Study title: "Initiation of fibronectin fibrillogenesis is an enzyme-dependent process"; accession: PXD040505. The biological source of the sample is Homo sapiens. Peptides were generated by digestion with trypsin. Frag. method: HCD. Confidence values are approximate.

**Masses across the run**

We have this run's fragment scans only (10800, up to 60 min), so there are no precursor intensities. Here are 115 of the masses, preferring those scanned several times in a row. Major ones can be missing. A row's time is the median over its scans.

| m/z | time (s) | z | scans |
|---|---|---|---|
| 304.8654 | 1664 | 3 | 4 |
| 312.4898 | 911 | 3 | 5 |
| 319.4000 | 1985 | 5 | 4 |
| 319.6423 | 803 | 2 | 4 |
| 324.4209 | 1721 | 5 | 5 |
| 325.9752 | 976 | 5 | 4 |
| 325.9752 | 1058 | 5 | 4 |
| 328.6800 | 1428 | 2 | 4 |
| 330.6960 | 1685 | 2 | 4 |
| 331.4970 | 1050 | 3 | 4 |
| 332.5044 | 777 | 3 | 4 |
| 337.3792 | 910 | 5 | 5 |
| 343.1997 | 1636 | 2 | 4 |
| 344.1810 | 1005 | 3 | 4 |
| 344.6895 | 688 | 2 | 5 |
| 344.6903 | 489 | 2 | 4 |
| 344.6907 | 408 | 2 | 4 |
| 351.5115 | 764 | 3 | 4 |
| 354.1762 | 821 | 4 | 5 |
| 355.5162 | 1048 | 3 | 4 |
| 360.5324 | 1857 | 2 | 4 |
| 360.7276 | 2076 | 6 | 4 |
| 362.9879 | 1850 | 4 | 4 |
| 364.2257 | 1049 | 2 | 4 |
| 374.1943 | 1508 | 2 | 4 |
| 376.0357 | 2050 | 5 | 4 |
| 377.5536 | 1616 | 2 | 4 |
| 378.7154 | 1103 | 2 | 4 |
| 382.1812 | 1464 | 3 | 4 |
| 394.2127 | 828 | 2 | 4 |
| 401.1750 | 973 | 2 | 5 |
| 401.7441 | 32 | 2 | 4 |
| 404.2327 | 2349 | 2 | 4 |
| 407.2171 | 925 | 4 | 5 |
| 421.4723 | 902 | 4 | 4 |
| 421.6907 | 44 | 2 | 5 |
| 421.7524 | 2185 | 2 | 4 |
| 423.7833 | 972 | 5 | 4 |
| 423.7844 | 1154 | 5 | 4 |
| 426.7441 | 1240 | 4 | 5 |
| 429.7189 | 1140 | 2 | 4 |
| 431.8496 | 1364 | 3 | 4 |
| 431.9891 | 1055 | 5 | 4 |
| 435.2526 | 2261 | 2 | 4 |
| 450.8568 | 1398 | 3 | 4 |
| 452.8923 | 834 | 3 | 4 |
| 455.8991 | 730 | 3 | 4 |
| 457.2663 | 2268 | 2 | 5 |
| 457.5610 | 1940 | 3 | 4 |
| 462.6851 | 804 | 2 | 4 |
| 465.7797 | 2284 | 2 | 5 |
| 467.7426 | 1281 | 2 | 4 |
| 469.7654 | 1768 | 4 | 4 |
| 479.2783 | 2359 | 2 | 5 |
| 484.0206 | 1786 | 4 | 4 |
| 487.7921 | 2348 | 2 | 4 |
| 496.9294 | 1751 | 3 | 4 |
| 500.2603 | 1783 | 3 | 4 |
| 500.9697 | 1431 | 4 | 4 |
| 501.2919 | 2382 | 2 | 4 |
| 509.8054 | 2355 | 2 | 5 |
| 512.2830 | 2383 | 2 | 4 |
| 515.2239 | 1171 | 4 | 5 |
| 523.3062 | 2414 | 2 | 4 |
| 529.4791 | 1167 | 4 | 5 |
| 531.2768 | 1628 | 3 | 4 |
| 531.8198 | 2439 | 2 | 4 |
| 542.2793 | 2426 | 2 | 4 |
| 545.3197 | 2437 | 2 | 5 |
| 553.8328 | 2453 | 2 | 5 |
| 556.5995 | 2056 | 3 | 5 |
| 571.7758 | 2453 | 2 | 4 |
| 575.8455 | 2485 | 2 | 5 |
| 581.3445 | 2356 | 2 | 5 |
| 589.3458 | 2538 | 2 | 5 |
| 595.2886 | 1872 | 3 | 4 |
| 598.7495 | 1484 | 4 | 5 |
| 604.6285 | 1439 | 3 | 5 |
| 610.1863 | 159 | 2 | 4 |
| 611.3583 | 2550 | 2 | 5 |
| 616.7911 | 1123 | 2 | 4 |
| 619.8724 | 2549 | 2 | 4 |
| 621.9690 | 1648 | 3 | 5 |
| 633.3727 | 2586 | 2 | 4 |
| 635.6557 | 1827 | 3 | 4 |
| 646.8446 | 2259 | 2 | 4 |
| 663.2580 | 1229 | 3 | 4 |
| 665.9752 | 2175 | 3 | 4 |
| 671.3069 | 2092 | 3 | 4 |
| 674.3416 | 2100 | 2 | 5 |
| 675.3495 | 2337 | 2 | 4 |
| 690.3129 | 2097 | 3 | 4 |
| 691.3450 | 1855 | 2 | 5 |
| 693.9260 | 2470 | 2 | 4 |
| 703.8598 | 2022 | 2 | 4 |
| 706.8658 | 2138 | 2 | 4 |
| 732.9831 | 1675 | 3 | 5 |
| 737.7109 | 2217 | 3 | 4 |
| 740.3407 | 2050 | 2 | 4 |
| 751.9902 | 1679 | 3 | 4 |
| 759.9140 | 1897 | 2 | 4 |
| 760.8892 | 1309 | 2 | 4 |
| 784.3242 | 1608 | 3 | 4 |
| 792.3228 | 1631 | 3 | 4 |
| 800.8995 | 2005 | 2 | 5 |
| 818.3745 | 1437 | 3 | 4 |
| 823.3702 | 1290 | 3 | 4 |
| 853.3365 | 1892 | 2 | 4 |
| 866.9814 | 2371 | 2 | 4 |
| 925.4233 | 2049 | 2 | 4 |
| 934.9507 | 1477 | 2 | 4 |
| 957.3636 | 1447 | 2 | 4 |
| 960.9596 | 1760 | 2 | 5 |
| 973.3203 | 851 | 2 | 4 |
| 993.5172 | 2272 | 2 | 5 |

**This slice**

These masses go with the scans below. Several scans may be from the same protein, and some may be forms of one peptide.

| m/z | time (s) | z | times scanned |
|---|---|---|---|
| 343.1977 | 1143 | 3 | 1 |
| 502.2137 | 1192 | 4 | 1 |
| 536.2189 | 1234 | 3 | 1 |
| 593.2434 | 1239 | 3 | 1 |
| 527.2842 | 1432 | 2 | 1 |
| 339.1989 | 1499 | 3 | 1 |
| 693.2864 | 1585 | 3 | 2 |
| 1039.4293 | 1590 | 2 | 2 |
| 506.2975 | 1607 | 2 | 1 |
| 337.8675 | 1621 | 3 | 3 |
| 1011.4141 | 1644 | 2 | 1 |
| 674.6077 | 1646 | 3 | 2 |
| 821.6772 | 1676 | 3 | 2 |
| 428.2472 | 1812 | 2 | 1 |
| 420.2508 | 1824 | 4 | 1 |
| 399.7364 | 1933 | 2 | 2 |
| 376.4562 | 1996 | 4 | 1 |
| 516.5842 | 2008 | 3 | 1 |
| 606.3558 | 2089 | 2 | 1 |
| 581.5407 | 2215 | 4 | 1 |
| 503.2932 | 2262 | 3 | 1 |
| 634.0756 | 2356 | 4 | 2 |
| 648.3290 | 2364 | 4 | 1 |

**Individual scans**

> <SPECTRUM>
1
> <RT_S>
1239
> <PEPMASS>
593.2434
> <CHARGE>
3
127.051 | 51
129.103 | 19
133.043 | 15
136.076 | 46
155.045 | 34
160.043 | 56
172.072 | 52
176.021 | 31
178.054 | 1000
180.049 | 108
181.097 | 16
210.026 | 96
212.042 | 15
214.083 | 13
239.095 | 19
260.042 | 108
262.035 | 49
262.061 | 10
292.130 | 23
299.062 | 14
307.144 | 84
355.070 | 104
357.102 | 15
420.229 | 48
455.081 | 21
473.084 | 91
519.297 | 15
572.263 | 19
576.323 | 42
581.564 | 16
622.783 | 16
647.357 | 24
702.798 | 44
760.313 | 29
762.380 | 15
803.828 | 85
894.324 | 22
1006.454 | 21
Assigned peaks: 307.144 y2 +C[Carbamidomethyl]K | 420.229 y3 +I | 519.297 y4 +V | 576.323 y5 +G | 647.357 y6 +A | 762.380 y7 +D | 1006.454 y9 +DE | 572.263 y10 2+ +H | 622.783 y11 2+ +T | 702.798 y12 2+ +C[Carbamidomethyl] | 760.313 y13 2+ +D | 803.828 y14 2+ +S | 172.072 b2 +GN | 129.103 y1-H2O | 155.045 b2-NH3 | 357.102 b4-NH3 | 133.043 C(cam) immonium
Call: GNSDC[Carbamidomethyl]THDEDAGVIC[Carbamidomethyl]K (confidence 99%)
Protein: Lysyl oxidase homolog 3 (LOXL3, P58215)

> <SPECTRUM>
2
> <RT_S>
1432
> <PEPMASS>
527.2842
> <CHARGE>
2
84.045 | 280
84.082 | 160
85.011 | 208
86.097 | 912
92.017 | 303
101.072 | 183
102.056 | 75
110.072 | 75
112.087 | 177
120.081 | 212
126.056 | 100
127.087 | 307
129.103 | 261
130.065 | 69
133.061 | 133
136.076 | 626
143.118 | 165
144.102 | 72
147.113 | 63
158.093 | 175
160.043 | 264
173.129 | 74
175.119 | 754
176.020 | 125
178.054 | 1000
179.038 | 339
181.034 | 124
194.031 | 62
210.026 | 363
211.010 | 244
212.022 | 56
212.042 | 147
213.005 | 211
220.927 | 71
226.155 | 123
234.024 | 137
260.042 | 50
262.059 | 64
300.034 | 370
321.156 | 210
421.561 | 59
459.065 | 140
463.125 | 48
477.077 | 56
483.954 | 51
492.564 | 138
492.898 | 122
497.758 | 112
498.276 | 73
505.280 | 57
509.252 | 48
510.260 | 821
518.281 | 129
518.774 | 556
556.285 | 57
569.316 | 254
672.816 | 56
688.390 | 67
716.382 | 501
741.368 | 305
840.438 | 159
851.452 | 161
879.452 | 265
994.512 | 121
Assigned peaks: 175.119 y1 +R | 556.285 y4 +AFY | 741.368 y6 +NA | 840.438 y7 +V | 498.276 b4 | 569.316 b5 +A | 716.382 b6 +F | 879.452 b7 +Y | 158.093 y1-NH3 | 321.156 y2-NH3 | 688.390 a6 | 851.452 a7 | 518.281 prec-H2O 2+ | 518.774 prec-NH3 2+ | 112.087 R-NH3 immonium | 120.081 F immonium | 136.076 Y immonium
Call: [Carbamidomethyl]-RVNAAFYR (confidence 65%); something else (confidence 35%)
Protein: Lysyl oxidase homolog 3 (LOXL3, P58215), if the peptide is right

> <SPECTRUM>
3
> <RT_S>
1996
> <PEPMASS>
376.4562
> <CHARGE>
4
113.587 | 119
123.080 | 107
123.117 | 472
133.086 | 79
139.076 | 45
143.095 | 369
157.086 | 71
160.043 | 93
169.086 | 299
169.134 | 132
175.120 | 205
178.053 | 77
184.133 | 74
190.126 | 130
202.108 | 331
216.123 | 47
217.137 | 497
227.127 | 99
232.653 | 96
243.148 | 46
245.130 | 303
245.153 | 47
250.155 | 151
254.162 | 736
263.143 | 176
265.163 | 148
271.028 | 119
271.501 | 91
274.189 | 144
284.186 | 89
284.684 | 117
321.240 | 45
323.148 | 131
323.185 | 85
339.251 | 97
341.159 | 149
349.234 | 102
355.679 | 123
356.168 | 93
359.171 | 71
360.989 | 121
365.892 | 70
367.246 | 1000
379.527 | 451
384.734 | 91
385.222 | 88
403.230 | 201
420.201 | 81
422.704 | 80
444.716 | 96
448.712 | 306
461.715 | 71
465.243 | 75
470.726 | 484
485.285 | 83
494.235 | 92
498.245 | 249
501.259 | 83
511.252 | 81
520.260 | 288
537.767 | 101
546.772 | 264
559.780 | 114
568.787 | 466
Assigned peaks: 175.120 y1 +R | 274.189 y2 +V | 403.230 y3 +E | 420.201 y7 2+ | 470.726 y8 2+ +T | 520.260 y9 2+ +V | 568.787 y10 2+ +P | 254.162 b2 +RP | 367.246 b3 +L | 232.653 b4 2+ +P | 444.716 b8 2+ | 501.259 b9 2+ +L | 385.222 y3-H2O | 461.715 y8-H2O 2+ | 511.252 y9-H2O 2+ | 559.780 y10-H2O 2+ | 349.234 b3-H2O | 339.251 a3
Call: RPLPVTEGLVEVR with a calcium ion in place of two protons (+37.947 Da) (unlocalised) (confidence 90%)
Protein: Lysyl oxidase homolog 3 (LOXL3, P58215)

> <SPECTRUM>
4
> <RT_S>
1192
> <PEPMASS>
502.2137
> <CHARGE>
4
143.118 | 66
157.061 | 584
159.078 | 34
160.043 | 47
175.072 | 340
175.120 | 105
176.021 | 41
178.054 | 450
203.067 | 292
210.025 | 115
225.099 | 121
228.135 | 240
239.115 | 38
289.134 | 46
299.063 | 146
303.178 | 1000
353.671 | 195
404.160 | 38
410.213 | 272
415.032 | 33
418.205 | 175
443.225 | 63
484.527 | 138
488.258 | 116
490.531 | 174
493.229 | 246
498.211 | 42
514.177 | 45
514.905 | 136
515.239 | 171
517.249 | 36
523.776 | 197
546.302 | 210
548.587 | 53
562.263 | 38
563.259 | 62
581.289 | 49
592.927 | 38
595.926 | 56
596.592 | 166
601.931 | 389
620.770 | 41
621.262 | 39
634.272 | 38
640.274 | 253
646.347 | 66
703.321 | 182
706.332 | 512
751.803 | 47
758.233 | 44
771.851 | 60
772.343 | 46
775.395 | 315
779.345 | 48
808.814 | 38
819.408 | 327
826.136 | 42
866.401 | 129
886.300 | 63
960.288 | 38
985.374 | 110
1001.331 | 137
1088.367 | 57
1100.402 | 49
Assigned peaks: 175.120 y1 +R | 303.178 y2 +Q | 418.205 y3 +D | 546.302 y4 +K | 706.332 y5 +C[Carbamidomethyl] | 353.671 y5 2+ | 819.408 y6 +I | 410.213 y6 2+ | 488.258 y8 2+ +GV | 523.776 y9 2+ +A | 581.289 y10 2+ +D | 703.321 y12 2+ +DE | 771.851 y13 2+ +H | 514.905 y13 3+ | 548.587 y14 3+ +T | 601.931 y15 3+ +C[Carbamidomethyl] | 640.274 y16 3+ +D | 203.067 b2 +SD | 1088.367 b10 | 175.072 a2 | 228.135 int(AGV) | 239.115 int(TH) | 289.134 int(C[Carbamidomethyl]K) | 404.160 int(C[Carbamidomethyl]KD) | 517.249 int(IC[Carbamidomethyl]KD) | 515.239 y13 3+ iso1
Call: SDC[Carbamidomethyl]THDEDAGVIC[Carbamidomethyl]KDQR (confidence 99%)
Protein: Lysyl oxidase homolog 3 (LOXL3, P58215)

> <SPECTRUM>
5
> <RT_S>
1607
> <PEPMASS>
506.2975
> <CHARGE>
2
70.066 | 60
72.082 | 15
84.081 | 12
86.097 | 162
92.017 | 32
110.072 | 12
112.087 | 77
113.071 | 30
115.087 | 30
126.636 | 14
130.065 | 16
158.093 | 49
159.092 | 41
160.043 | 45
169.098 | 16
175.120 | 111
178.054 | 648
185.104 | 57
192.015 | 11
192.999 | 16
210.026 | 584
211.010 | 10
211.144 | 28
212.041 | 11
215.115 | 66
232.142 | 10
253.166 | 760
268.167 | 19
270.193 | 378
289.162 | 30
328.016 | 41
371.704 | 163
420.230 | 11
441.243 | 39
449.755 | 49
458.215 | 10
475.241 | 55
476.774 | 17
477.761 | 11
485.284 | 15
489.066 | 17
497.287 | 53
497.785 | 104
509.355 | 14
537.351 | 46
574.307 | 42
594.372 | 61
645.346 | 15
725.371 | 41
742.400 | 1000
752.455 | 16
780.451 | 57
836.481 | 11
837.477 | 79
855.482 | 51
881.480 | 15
Assigned peaks: 175.120 y1 +R | 232.142 y2 +G | 475.241 y4 +GW | 574.307 y5 +V | 645.346 y6 +A | 742.400 y7 +P | 371.704 y7 2+ | 449.755 y8 2+ +R | 270.193 b2 +IR | 537.351 b5 +PAV | 594.372 b6 +G | 780.451 b7 +W | 837.477 b8 +G | 158.093 y1-NH3 | 215.115 y2-NH3 | 458.215 y4-NH3 | 725.371 y7-NH3 | 881.480 y8-NH3 | 441.243 y8-NH3 2+ | 253.166 b2-NH3 | 509.355 a5 | 752.455 a7 | 497.287 prec-H2O 2+ | 497.785 prec-NH3 2+ | 169.098 int(PA) | 268.167 int(PAV) | 70.066 P immonium | 72.082 V immonium | 86.097 L/I immonium | 112.087 R-NH3 immonium | 159.092 W immonium
Call: IRPAVGWGR (confidence 99%)
Protein: Lysyl oxidase homolog 3 (LOXL3, P58215)

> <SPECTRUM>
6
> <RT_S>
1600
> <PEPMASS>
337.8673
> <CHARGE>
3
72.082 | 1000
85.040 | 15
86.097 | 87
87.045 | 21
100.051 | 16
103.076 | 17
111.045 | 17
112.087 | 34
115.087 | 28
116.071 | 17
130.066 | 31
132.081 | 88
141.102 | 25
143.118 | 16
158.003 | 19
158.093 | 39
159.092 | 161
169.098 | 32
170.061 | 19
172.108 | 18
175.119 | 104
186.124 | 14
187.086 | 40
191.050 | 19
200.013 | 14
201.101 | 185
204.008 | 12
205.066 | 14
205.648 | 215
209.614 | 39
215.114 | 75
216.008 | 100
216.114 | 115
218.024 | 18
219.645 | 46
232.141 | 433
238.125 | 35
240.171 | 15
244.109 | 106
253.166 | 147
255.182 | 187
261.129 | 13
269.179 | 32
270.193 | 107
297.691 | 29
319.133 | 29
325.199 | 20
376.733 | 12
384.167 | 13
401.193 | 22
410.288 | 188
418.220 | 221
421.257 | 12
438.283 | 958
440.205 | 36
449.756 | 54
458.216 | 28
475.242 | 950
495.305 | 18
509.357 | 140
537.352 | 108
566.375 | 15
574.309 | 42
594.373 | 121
The same neutral mass as scan 5, at another charge and at about the same time. The peaks in common include scan 5's b2, b5, b6, y1, y2, y4, y5 and y8 2+.
Assigned peaks: 175.119 y1 +R | 232.141 y2 +G | 418.220 y3 +W | 209.614 y3 2+ | 475.242 y4 +G | 238.125 y4 2+ | 574.309 y5 +V | 449.756 y8 2+ +RPA | 270.193 b2 +IR | 438.283 b4 +PA | 219.645 b4 2+ | 537.352 b5 +V | 269.179 b5 2+ | 594.373 b6 +G | 297.691 b6 2+ | 158.093 y1-NH3 | 215.114 y2-NH3 | 401.193 y3-NH3 | 201.101 y3-NH3 2+ | 458.216 y4-NH3 | 253.166 b2-NH3 | 421.257 b4-NH3 | 410.288 a4 | 509.357 a5 | 566.375 a6 | 141.102 int(PA-CO) | 169.098 int(PA) | 216.114 int(GW-CO) | 244.109 int(GW) | 325.199 int(RPA) | 72.082 V immonium | 86.097 L/I immonium | 112.087 R-NH3 immonium | 159.092 W immonium
Call: IRPAVGWGR (confidence 99%)
Protein: Lysyl oxidase homolog 3 (LOXL3, P58215)

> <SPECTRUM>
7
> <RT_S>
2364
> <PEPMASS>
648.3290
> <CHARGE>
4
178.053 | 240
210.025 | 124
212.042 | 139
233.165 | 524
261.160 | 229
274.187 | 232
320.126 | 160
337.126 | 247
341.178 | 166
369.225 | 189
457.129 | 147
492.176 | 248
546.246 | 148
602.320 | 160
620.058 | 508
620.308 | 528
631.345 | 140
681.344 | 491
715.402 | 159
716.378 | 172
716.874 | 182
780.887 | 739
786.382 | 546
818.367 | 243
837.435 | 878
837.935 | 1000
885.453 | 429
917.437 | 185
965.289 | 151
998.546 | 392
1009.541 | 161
Assigned peaks: 274.187 y2 +VR | 631.345 y5 +VEE | 1009.541 y8 +HLQ | 602.320 y9 2+ +H[Carbamidomethyl] | 716.378 y11 2+ +VE | 780.887 y12 2+ +E | 837.435 y13 2+ +I | 620.058 y21 4+ | 818.367 b8 | 917.437 b9 +V | 620.308 y21 4+ iso1 | 716.874 y11 2+ iso1 | 837.935 y13 2+ iso1
Call: LPGFSDSNVIEVEH[Carbamidomethyl]HLQVEEVR (confidence 30%); something else (confidence 70%)
Protein: Lysyl oxidase homolog 3 (LOXL3, P58215), if the peptide is right

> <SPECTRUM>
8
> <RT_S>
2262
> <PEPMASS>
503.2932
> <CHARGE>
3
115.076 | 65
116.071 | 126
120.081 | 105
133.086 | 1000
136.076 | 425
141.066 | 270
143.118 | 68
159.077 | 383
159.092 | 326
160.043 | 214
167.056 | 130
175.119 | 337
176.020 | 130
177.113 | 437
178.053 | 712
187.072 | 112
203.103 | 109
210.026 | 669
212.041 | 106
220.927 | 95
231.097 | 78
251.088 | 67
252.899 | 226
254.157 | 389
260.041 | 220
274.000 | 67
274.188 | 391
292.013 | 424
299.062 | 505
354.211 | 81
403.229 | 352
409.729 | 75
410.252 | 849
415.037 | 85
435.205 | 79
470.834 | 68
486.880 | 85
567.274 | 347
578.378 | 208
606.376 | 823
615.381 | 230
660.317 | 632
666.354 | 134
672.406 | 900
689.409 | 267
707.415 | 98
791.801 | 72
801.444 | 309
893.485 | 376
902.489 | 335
Compared with scan 3, this peptide measures about 5.06 Da heavier. The peaks in common include scan 3's y1, y2 and y3.
Assigned peaks: 175.119 y1 +R | 274.188 y2 +V | 403.229 y3 +E | 615.381 y5 +LV | 672.406 y6 +G | 801.444 y7 +E | 902.489 y8 +T | 410.252 b3 +[Carbamyl]-RPL | 254.157 b4 2+ +P | 606.376 b5 +V | 707.415 b6 +T | 354.211 b6 2+ | 893.485 b8 +EG | 689.409 b6-H2O | 409.729 b7-H2O 2+ | 578.378 a5
Call: [Carbamyl]-RPLPVTEGLVEVR (confidence 85%); something else (confidence 15%)
Protein: Lysyl oxidase homolog 3 (LOXL3, P58215)

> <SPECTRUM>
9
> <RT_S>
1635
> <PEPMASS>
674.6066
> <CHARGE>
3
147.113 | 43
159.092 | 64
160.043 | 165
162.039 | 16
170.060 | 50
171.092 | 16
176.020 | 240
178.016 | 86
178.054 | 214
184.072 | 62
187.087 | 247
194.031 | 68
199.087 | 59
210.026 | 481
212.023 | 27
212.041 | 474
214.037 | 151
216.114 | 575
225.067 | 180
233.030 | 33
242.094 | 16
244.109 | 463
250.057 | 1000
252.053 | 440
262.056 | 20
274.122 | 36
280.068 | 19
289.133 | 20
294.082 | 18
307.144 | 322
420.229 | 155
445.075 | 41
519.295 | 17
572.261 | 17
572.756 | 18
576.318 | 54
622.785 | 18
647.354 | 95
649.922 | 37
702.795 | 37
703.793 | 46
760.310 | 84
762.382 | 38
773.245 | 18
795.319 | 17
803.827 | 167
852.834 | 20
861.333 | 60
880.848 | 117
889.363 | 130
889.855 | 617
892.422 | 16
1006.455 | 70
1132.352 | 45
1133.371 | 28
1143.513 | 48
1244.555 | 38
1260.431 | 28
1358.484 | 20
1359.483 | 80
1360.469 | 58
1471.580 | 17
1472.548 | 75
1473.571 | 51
Against scan 1, this peptide measures about 244.09 Da heavier. Recurring here: scan 1's y6, y7, y9, y10 2+, y11 2+, y12 2+, y13 2+ and y14 2+.
Assigned peaks: 147.113 y1 +K | 307.144 y2 +C[Carbamidomethyl] | 420.229 y3 +I | 519.295 y4 +V | 576.318 y5 +G | 647.354 y6 +A | 762.382 y7 +D | 1006.455 y9 +DE | 1143.513 y10 +H | 572.261 y10 2+ | 1244.555 y11 +T | 622.785 y11 2+ | 702.795 y12 2+ +C[Carbamidomethyl] | 760.310 y13 2+ +D | 803.827 y14 2+ +S | 861.333 y15 2+ +N[Deamidated] | 889.855 y16 2+ +G | 244.109 b2 +GW | 1260.431 b11 | 289.133 y2-H2O | 795.319 y14-NH3 2+ | 852.834 y15-NH3 2+ | 880.848 y16-H2O 2+ | 216.114 a2 | 159.092 W immonium
Call: GWGN[Deamidated]SDC[Carbamidomethyl]THDEDAGVIC[Carbamidomethyl]K (confidence 98%)
Protein: Lysyl oxidase homolog 3 (LOXL3, P58215)

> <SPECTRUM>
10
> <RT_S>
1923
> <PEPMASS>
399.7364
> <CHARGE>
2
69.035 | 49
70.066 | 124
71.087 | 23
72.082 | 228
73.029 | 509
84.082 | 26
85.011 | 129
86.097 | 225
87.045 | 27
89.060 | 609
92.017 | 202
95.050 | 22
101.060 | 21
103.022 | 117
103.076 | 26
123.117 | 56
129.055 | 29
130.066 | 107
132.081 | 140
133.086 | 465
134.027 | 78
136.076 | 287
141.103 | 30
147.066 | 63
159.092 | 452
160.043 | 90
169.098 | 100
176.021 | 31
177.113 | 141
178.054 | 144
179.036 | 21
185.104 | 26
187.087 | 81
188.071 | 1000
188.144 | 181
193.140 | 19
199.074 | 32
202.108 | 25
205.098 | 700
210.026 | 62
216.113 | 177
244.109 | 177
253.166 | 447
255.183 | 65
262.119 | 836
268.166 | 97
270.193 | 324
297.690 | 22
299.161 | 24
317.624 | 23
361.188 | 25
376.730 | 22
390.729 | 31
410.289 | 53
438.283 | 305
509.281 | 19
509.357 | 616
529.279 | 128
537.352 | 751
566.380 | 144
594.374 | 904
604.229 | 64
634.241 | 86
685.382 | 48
Compared with scan 6, the neutral mass is about 213.12 Da lighter. The peaks in common include that scan's b2, b4, b5, b6 and b6 2+. Moved by the same mass: scan 6's y3 to 205.098 (y1 here), y4 to 262.119 (y2 here), y5 to 361.188 (y3 here).
Assigned peaks: 205.098 y1 +W | 262.119 y2 +G | 361.188 y3 +V | 529.279 y5 +PA | 685.382 y6 +R | 270.193 b2 +IR | 438.283 b4 +PA | 537.352 b5 +V | 594.374 b6 +G | 297.690 b6 2+ | 187.087 y1-H2O | 244.109 y2-H2O | 253.166 b2-NH3 | 410.289 a4 | 509.357 a5 | 566.380 a6 | 390.729 prec-H2O 2+ | 141.103 int(PA-CO) | 169.098 int(PA) | 268.166 int(PAV) | 70.066 P immonium | 72.082 V immonium | 86.097 L/I immonium | 159.092 W immonium
Call: IRPAVGW (confidence 95%)
Protein: Lysyl oxidase homolog 3 (LOXL3, P58215)

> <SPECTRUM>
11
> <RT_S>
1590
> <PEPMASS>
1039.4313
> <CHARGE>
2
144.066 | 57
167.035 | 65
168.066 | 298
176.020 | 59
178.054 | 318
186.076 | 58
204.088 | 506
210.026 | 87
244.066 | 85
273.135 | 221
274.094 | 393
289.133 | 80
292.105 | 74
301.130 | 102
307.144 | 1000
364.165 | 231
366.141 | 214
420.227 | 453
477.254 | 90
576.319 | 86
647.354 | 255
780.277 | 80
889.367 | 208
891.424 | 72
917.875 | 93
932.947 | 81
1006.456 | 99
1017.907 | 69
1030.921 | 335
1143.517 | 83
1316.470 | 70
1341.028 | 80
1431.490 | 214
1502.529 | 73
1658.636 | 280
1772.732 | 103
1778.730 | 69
Assigned peaks: 307.144 y2 +C[Carbamidomethyl]K | 420.227 y3 +I | 576.319 y5 +GV | 647.354 y6 +A | 891.424 y8 +ED | 1006.456 y9 +D | 1143.517 y10 +H | 889.367 y15 2+ | 917.875 y16 2+ +G | 301.130 b3 +GWG | 1316.470 b11 | 1431.490 b12 +D | 1502.529 b13 +A | 780.277 b14 2+ +G | 1658.636 b15 +V | 289.133 y2-H2O | 273.135 a3 | 1030.921 prec-NH3 2+
Call: GWGNSD[Carbamidomethyl]C[Carbamidomethyl]THDEDAGVIC[Carbamidomethyl]K (confidence 35%); [Carbamidomethyl]-GWGNSDC[Carbamidomethyl]THDEDAGVIC[Carbamidomethyl]K (confidence 20%); GWGNSDC[Carbamidomethyl]TH[Carbamidomethyl]DEDAGVIC[Carbamidomethyl]K (confidence 5%); something else (confidence 40%)
Too few site-determining ions to place the modification firmly.
Protein: Lysyl oxidase homolog 3 (LOXL3, P58215), if the peptide is right

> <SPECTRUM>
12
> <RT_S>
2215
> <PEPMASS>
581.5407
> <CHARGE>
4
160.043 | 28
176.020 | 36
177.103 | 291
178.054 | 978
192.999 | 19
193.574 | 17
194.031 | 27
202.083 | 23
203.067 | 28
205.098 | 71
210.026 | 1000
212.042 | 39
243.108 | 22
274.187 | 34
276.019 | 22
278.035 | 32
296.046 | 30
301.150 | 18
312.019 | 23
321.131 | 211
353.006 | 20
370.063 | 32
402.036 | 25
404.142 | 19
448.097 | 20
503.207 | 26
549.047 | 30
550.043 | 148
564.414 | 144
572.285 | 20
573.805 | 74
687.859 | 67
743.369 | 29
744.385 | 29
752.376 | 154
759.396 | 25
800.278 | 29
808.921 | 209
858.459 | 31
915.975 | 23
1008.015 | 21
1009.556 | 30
Assigned peaks: 274.187 y2 +VR | 759.396 y6 | 1009.556 y8 +HL | 573.805 y9 2+ +H | 687.859 y11 2+ +VE | 752.376 y12 2+ +E | 808.921 y13 2+ +I | 858.459 y14 2+ +V | 205.098 b2 +GF | 743.369 y12-H2O 2+ | 177.103 a2 | 301.150 int(SNV) | 404.142 int(SDSN)
Call: GFSDSNVIEVEHHLQVEEVR (confidence 90%)
Protein: Lysyl oxidase homolog 3 (LOXL3, P58215)

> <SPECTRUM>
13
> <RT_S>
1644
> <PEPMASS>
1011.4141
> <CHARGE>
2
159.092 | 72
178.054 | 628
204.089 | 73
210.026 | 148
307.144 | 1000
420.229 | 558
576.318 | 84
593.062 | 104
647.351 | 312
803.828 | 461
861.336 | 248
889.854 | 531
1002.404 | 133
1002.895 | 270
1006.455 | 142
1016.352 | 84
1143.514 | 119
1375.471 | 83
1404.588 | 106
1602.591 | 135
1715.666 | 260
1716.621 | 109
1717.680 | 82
Same neutral mass as scan 9, at another charge and at about the same time. Recurring here: scan 9's y3, y5, y6, y9, y10, y14 2+, y15 2+ and y16 2+.
Assigned peaks: 307.144 y2 +C[Carbamidomethyl]K | 420.229 y3 +I | 576.318 y5 +GV | 647.351 y6 +A | 1006.455 y9 +DED | 1143.514 y10 +H | 1404.588 y12 +C[Carbamidomethyl]T | 803.828 y14 2+ +SD | 861.336 y15 2+ +N[Deamidated] | 889.854 y16 2+ +G | 1016.352 b9 | 1602.591 b15 | 1715.666 b16 +I | 1002.404 prec-H2O 2+ | 1002.895 prec-NH3 2+ | 159.092 W immonium
Call: GWGN[Deamidated]SDC[Carbamidomethyl]THDEDAGVIC[Carbamidomethyl]K (confidence 90%)
Protein: Lysyl oxidase homolog 3 (LOXL3, P58215)

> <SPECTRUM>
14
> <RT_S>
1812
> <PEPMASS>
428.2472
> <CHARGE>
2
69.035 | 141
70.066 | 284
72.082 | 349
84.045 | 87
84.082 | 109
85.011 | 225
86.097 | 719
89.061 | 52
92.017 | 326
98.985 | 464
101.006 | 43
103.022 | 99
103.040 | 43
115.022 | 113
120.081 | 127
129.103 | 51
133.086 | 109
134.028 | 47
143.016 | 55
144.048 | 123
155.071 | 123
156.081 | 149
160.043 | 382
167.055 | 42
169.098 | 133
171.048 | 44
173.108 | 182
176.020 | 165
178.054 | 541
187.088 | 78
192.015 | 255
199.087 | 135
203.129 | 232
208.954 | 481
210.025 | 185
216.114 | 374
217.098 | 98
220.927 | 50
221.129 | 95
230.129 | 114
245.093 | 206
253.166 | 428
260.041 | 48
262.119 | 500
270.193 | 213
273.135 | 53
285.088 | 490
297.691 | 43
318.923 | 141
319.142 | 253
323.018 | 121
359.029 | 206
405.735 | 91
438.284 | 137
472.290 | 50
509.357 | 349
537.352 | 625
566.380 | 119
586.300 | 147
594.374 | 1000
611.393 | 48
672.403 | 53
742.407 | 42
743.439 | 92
Against scan 10, the neutral mass is about 57.02 Da heavier. Shared peaks include scan 10's b2, b4, b5, b6 and b6 2+. Moved by the same mass: that scan's y1 to 262.119 (y2 here), y2 to 319.142 (y3 here), y5 to 586.300 (y6 here), y6 to 742.407 (y7 here).
Assigned peaks: 262.119 y2 +WG | 319.142 y3 +G | 586.300 y6 +PAV | 742.407 y7 +R | 270.193 b2 +IR | 438.284 b4 +PA | 537.352 b5 +V | 594.374 b6 +G | 297.691 b6 2+ | 253.166 b2-NH3 | 509.357 a5 | 566.380 a6 | 70.066 P immonium | 72.082 V immonium | 86.097 L/I immonium
Call: IRPAVGWG (confidence 95%)
Protein: Lysyl oxidase homolog 3 (LOXL3, P58215)

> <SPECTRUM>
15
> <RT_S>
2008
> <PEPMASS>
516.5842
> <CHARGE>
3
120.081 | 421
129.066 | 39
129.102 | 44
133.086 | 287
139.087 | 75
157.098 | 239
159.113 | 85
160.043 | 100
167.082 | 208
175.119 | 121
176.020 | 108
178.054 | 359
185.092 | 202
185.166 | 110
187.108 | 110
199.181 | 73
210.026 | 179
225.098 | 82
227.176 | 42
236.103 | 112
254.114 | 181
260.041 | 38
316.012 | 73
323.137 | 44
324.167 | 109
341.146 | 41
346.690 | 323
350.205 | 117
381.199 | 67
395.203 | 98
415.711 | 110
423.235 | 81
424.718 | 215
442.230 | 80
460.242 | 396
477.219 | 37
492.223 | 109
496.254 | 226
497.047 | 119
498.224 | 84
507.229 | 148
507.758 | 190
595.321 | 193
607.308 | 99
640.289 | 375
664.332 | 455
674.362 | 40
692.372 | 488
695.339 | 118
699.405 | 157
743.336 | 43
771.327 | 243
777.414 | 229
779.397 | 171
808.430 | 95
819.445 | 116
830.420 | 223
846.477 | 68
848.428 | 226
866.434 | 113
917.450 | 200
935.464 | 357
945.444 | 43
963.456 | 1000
Assigned peaks: 460.242 y4 | 607.308 y5 +F | 664.332 y6 +G | 777.414 y7 +L | 225.098 b2 +SH | 324.167 b3 +V | 423.235 b4 +V | 640.289 b6 +C[Carbamidomethyl]G | 771.327 b7 +M | 129.102 y1-H2O | 442.230 y4-H2O | 743.336 a7 | 120.081 F immonium
Call: SHVVC[Carbamidomethyl]GMLGFPSEK (confidence 99%)
Protein: Lysyl oxidase homolog 3 (LOXL3, P58215)

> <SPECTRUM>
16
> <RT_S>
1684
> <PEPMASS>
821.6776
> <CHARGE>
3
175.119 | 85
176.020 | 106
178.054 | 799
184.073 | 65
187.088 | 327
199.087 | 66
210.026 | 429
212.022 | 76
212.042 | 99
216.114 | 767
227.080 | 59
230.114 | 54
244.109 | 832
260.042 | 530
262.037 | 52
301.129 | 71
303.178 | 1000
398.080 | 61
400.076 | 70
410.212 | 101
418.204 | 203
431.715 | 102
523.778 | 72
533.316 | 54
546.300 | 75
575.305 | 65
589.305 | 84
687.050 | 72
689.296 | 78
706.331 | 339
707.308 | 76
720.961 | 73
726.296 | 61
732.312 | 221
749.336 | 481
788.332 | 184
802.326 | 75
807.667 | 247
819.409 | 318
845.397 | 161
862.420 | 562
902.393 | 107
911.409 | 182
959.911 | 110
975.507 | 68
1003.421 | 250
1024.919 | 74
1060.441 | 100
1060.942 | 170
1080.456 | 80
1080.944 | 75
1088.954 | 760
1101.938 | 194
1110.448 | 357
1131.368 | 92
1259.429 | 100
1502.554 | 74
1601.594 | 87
Assigned peaks: none made
Call: no reliable match

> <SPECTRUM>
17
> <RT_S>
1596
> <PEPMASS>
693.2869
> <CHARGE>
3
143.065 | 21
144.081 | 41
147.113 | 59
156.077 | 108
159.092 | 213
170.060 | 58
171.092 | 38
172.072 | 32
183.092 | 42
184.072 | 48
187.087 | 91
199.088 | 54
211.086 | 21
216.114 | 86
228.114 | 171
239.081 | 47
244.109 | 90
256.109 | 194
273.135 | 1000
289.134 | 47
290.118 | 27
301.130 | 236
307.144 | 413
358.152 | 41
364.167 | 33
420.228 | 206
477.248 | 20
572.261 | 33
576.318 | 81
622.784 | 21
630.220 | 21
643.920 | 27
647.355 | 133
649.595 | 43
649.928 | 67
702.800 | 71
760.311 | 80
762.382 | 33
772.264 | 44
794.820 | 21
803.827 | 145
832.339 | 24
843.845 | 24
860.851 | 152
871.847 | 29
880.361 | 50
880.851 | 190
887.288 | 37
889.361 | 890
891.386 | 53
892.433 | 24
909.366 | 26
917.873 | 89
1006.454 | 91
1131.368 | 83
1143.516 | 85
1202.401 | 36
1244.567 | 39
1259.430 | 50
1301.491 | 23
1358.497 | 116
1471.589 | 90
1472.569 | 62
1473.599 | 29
Against scan 13, this peptide measures about 56.03 Da heavier. Shared peaks include that scan's y2, y3, y5, y6, y9, y10 and y14 2+. Shifted by that mass, divided by the ion's charge: that scan's y15 2+ to 889.361 (y16 2+ here).
Assigned peaks: 147.113 y1 +K | 307.144 y2 +C[Carbamidomethyl] | 420.228 y3 +I | 576.318 y5 +GV | 647.355 y6 +A | 762.382 y7 +D | 1006.454 y9 +DE | 1143.516 y10 +H | 572.261 y10 2+ | 1244.567 y11 +T | 622.784 y11 2+ | 702.800 y12 2+ +C[Carbamidomethyl] | 760.311 y13 2+ +D | 803.827 y14 2+ +S | 860.851 y15 2+ +N | 889.361 y16 2+ +G | 301.130 b2 +[Carbamidomethyl]-GW | 358.152 b3 +G | 289.134 y2-H2O | 290.118 y2-NH3 | 794.820 y14-H2O 2+ | 880.361 y16-H2O 2+ | 880.851 y16-NH3 2+ | 273.135 a2 | 172.072 int(GN) | 216.114 int(WG-CO) | 244.109 int(WG) | 159.092 W immonium
Call: [Carbamidomethyl]-GWGNSDC[Carbamidomethyl]THDEDAGVIC[Carbamidomethyl]K (confidence 65%); something else (confidence 35%)
Protein: Lysyl oxidase homolog 3 (LOXL3, P58215), if the peptide is right

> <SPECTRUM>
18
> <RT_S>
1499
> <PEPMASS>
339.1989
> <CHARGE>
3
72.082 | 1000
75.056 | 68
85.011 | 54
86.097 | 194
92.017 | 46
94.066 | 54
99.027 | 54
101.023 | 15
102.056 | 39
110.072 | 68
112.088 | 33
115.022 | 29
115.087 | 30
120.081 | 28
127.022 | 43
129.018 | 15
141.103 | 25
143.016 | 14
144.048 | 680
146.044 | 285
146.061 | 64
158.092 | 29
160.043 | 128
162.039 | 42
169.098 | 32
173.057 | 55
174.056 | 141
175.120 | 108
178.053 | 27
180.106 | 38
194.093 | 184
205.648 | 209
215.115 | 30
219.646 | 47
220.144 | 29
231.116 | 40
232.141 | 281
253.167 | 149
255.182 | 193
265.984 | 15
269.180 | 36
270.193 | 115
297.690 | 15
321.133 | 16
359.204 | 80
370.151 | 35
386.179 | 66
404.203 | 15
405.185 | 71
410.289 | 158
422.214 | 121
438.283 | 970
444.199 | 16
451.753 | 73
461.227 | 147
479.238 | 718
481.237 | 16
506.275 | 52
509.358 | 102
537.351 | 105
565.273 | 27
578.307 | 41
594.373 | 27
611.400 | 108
Relative to scan 5, the neutral mass is about 3.99 Da heavier. Shared peaks include that scan's b2, b5, b6, y1 and y2. Moved by the same mass, divided by the ion's charge: scan 5's y4 to 479.238, y5 to 578.307, y8 2+ to 451.753.
Assigned peaks: 175.120 y1 +R | 232.141 y2 +G | 422.214 y3 +W[Trp->Kynurenin] | 479.238 y4 +G | 578.307 y5 +V | 451.753 y8 2+ +RPA | 270.193 b2 +IR | 438.283 b4 +PA | 219.646 b4 2+ | 537.351 b5 +V | 269.180 b5 2+ | 594.373 b6 +G | 297.690 b6 2+ | 158.092 y1-NH3 | 215.115 y2-NH3 | 404.203 y3-H2O | 405.185 y3-NH3 | 461.227 y4-H2O | 253.167 b2-NH3 | 410.289 a4 | 509.358 a5 | 141.103 int(PA-CO) | 169.098 int(PA) | 72.082 V immonium | 86.097 L/I immonium | 112.088 R-NH3 immonium
Call: IRPAVGW[Trp->Kynurenin]GR (confidence 90%)
Protein: Lysyl oxidase homolog 3 (LOXL3, P58215)

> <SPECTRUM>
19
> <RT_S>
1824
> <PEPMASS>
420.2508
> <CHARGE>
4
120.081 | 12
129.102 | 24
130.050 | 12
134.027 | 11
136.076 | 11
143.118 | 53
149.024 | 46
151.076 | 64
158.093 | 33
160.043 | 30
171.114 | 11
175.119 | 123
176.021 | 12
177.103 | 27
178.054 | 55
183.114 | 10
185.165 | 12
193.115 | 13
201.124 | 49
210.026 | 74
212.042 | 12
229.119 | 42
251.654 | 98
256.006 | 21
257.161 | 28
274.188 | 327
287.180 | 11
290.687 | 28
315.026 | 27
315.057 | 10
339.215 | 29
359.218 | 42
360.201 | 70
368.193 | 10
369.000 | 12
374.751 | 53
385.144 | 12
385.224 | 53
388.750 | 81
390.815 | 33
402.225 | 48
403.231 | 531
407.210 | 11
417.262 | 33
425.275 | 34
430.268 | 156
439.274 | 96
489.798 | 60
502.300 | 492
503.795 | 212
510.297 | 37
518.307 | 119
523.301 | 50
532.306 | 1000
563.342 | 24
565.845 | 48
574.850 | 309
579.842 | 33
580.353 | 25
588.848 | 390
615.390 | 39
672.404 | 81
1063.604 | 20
Compared with scan 8, this peptide measures about 170.12 Da heavier. The peaks in common include that scan's y1, y2, y3, y5 and y6. Moved by the same mass, divided by the ion's charge: scan 8's b4 2+ to 339.215 (b6 2+ here), b6 2+ to 439.274 (b8 2+ here), b8 to 1063.604 (b10 here).
Assigned peaks: 175.119 y1 +R | 274.188 y2 +V | 403.231 y3 +E | 502.300 y4 +V | 251.654 y4 2+ | 615.390 y5 +L | 672.404 y6 +G | 290.687 b5 2+ | 339.215 b6 2+ +P | 388.750 b7 2+ +V | 439.274 b8 2+ +T | 503.795 b9 2+ +E | 1063.604 b10 +G | 532.306 b10 2+ | 588.848 b11 2+ +L | 158.093 y1-NH3 | 257.161 y2-NH3 | 385.224 y3-H2O | 193.115 y3-H2O 2+ | 563.342 b5-NH3 | 430.268 b8-H2O 2+ | 523.301 b10-H2O 2+ | 579.842 b11-H2O 2+ | 143.118 int(GL-CO) | 171.114 int(GL) | 183.114 int(VT-H2O) | 201.124 int(VT) | 229.119 int(VE)
Call: GRRPLPVTEGLVEVR (confidence 99%)
Protein: Lysyl oxidase homolog 3 (LOXL3, P58215)

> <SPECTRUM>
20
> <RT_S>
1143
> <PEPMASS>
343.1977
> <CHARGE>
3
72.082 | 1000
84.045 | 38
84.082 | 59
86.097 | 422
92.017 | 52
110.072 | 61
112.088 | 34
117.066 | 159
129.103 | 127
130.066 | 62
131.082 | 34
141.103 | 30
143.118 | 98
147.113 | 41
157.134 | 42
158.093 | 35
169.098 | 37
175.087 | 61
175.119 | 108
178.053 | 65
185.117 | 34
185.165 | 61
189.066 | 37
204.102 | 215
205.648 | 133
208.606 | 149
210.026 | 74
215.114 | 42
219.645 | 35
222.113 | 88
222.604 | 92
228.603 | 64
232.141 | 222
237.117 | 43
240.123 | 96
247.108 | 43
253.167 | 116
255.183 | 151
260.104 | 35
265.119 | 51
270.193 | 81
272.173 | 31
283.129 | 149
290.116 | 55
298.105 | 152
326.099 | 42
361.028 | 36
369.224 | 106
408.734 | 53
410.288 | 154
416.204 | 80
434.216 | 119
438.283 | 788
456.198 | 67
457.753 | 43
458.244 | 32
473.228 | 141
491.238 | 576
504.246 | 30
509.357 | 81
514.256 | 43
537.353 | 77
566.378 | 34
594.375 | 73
Relative to scan 5, this peptide measures about 15.99 Da heavier. Shared peaks include scan 5's b2, b5, b6, y1 and y2. Shifted by that mass, divided by the ion's charge: scan 5's y4 to 491.238, y8 2+ to 457.753.
Assigned peaks: 175.119 y1 +R | 232.141 y2 +G | 434.216 y3 +W[Oxidation] | 491.238 y4 +G | 457.753 y8 2+ | 270.193 b2 +IR | 438.283 b4 +PA | 219.645 b4 2+ | 537.353 b5 +V | 594.375 b6 +G | 158.093 y1-NH3 | 215.114 y2-NH3 | 416.204 y3-H2O | 473.228 y4-H2O | 253.167 b2-NH3 | 410.288 a4 | 509.357 a5 | 566.378 a6 | 141.103 int(PA-CO) | 169.098 int(PA) | 260.104 int(GW[Oxidation]) | 72.082 V immonium | 86.097 L/I immonium | 112.088 R-NH3 immonium
Call: IRPAVGW[Oxidation]GR (confidence 90%)
Protein: Lysyl oxidase homolog 3 (LOXL3, P58215)

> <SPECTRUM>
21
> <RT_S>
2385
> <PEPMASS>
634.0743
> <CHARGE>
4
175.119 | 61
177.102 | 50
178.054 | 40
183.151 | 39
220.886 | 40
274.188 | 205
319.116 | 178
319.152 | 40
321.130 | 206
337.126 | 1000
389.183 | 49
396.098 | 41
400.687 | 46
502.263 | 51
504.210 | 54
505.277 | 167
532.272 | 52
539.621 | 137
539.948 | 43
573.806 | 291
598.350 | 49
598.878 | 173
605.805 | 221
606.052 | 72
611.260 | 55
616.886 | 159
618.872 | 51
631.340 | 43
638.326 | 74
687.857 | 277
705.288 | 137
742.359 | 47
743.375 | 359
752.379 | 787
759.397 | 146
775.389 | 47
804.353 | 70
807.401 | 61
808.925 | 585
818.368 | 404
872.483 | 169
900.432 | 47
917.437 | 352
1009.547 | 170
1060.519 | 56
Compared with scan 12, this peptide measures about 210.13 Da heavier. The peaks in common include scan 12's y2, y6, y8, y9 2+, y11 2+, y12 2+ and y13 2+.
Assigned peaks: 175.119 y1 +R | 274.188 y2 +V | 532.272 y4 +EE | 631.340 y5 +V | 759.397 y6 +Q | 872.483 y7 +L | 1009.547 y8 +H | 505.277 y8 2+ | 573.806 y9 2+ +H | 638.326 y10 2+ +E | 687.857 y11 2+ +V | 752.379 y12 2+ +E | 808.925 y13 2+ +I | 539.621 y13 3+ | 807.401 y21 3+ | 605.805 y21 4+ | 502.263 b5 | 818.368 b8 +DSN | 917.437 b9 +V | 743.375 y12-H2O 2+ | 183.151 a2 | 389.183 int(PGFS) | 504.210 int(PGFSD) | 606.052 y21 4+ iso1
Call: LPGFSDSNVIEVEHHLQVEEVR (confidence 99%)
Protein: Lysyl oxidase homolog 3 (LOXL3, P58215)

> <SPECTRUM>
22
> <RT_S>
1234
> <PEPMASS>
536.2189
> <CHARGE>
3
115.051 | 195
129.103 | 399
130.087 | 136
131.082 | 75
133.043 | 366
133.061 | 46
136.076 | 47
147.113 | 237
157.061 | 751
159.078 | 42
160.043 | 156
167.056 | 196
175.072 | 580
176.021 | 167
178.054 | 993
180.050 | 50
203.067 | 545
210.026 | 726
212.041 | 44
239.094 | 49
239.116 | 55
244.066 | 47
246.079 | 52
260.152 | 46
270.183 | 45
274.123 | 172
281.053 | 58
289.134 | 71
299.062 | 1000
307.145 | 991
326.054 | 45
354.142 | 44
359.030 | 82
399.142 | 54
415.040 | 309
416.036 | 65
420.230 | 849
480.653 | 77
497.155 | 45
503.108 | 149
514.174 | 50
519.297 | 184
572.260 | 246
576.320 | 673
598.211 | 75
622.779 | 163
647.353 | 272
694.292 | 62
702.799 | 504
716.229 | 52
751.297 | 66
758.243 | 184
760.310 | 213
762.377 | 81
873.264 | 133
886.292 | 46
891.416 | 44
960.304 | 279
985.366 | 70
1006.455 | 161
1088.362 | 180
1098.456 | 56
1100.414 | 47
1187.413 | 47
Compared with scan 1, the neutral mass is about 171.07 Da lighter. The peaks in common include that scan's y5, y6, y7, y9, y10 2+, y11 2+, y12 2+ and y13 2+.
Assigned peaks: 147.113 y1 +K | 307.145 y2 +C[Carbamidomethyl] | 420.230 y3 +I | 519.297 y4 +V | 260.152 y4 2+ | 576.320 y5 +G | 647.353 y6 +A | 762.377 y7 +D | 891.416 y8 +E | 1006.455 y9 +D | 572.260 y10 2+ +H | 622.779 y11 2+ +T | 702.799 y12 2+ +C[Carbamidomethyl] | 760.310 y13 2+ +D | 203.067 b2 +SD | 716.229 b6 | 960.304 b8 +ED | 480.653 b8 2+ | 1088.362 b10 +AG | 1187.413 b11 +V | 129.103 y1-H2O | 130.087 y1-NH3 | 289.134 y2-H2O | 694.292 y12-NH3 2+ | 751.297 y13-H2O 2+ | 175.072 a2 | 239.116 int(TH) | 270.183 int(GVI) | 274.123 int(IC[Carbamidomethyl]) | 354.142 int(THD) | 399.142 int(C[Carbamidomethyl]TH) | 514.174 int(DC[Carbamidomethyl]TH) | 133.043 C(cam) immonium
Call: SDC[Carbamidomethyl]THDEDAGVIC[Carbamidomethyl]K (confidence 99%)
Protein: Lysyl oxidase homolog 3 (LOXL3, P58215)

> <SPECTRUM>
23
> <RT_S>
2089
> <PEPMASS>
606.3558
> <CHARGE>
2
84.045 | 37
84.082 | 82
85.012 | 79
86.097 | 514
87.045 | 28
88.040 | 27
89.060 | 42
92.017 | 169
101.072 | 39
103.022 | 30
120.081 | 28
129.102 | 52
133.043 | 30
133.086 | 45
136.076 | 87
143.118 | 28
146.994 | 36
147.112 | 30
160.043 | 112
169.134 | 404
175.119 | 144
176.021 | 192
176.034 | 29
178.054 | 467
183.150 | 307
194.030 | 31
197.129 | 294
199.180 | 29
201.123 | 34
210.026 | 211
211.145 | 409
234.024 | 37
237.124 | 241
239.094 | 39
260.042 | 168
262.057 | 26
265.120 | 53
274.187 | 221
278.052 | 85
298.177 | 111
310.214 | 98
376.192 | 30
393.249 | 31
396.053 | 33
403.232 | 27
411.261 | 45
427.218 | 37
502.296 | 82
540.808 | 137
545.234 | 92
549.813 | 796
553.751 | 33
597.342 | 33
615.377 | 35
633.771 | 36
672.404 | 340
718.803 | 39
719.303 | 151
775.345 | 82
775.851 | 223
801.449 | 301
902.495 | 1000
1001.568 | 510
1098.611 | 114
Relative to scan 19, the neutral mass is about 466.28 Da lighter. Recurring here: scan 19's y1, y2, y3, y4, y5 and y6.
Assigned peaks: 175.119 y1 +R | 274.187 y2 +V | 403.232 y3 +E | 502.296 y4 +V | 615.377 y5 +L | 672.404 y6 +G | 801.449 y7 +E | 902.495 y8 +T | 1001.568 y9 +V | 1098.611 y10 +P | 549.813 y10 2+ | 211.145 b2 +LP | 310.214 b3 +V | 411.261 b4 +T | 540.808 y10-H2O 2+ | 393.249 b4-H2O | 183.150 a2 | 169.134 int(PV-CO) | 197.129 int(PV) | 201.123 int(VT) | 298.177 int(PVT) | 427.218 int(PVTE) | 84.045 E-H2O immonium | 86.097 L/I immonium
Call: LPVTEGLVEVR (confidence 99%)
Protein: Lysyl oxidase homolog 3 (LOXL3, P58215)

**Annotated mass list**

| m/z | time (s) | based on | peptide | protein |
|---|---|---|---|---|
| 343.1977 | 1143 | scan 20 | IRPAVGW[Oxidation]GR | LOXL3 |
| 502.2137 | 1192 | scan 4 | SDC[Carbamidomethyl]THDEDAGVIC[Carbamidomethyl]KDQR | LOXL3 |
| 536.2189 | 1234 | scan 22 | SDC[Carbamidomethyl]THDEDAGVIC[Carbamidomethyl]K | LOXL3 |
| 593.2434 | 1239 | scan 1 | GNSDC[Carbamidomethyl]THDEDAGVIC[Carbamidomethyl]K | LOXL3 |
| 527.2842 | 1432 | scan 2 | [Carbamidomethyl]-RVNAAFYR (uncertain) | LOXL3, if the peptide is right |
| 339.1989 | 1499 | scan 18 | IRPAVGW[Trp->Kynurenin]GR | LOXL3 |
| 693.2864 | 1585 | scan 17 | [Carbamidomethyl]-GWGNSDC[Carbamidomethyl]THDEDAGVIC[Carbamidomethyl]K (uncertain) | LOXL3, if the peptide is right |
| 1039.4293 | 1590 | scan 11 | GWGNSD[Carbamidomethyl]C[Carbamidomethyl]THDEDAGVIC[Carbamidomethyl]K (only a guess) | LOXL3, if the peptide is right |
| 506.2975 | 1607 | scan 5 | IRPAVGWGR | LOXL3 |
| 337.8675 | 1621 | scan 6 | IRPAVGWGR | LOXL3 |
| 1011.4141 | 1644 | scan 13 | GWGN[Deamidated]SDC[Carbamidomethyl]THDEDAGVIC[Carbamidomethyl]K | LOXL3 |
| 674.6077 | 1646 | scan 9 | GWGN[Deamidated]SDC[Carbamidomethyl]THDEDAGVIC[Carbamidomethyl]K | LOXL3 |
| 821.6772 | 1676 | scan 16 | not assigned | - |
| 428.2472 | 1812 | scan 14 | IRPAVGWG | LOXL3 |
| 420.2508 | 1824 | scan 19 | GRRPLPVTEGLVEVR | LOXL3 |
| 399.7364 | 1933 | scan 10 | IRPAVGW | LOXL3 |
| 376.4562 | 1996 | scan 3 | RPLPVTEGLVEVR with a calcium ion in place of two protons (+37.947 Da); the site is not settled | LOXL3 |
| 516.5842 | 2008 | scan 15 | SHVVC[Carbamidomethyl]GMLGFPSEK | LOXL3 |
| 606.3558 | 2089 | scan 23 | LPVTEGLVEVR | LOXL3 |
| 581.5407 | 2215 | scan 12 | GFSDSNVIEVEHHLQVEEVR | LOXL3 |
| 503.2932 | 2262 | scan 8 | [Carbamyl]-RPLPVTEGLVEVR | LOXL3 |
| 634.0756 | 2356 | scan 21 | LPGFSDSNVIEVEHHLQVEEVR | LOXL3 |
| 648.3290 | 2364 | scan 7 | LPGFSDSNVIEVEH[Carbamidomethyl]HLQVEEVR (only a guess) | LOXL3, if the peptide is right |

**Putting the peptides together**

- Scans 1, 3, 4, 5, 6, 8, 9, 10, 12, 13, 14, 15, 18, 19, 20, 21, 22 and 23: 13 peptides of Lysyl oxidase homolog 3 (LOXL3, P58215). These scans cover residues 128-192 and 210-223 of its 753 residues. Scans 2, 7, 11 and 17 may belong here too.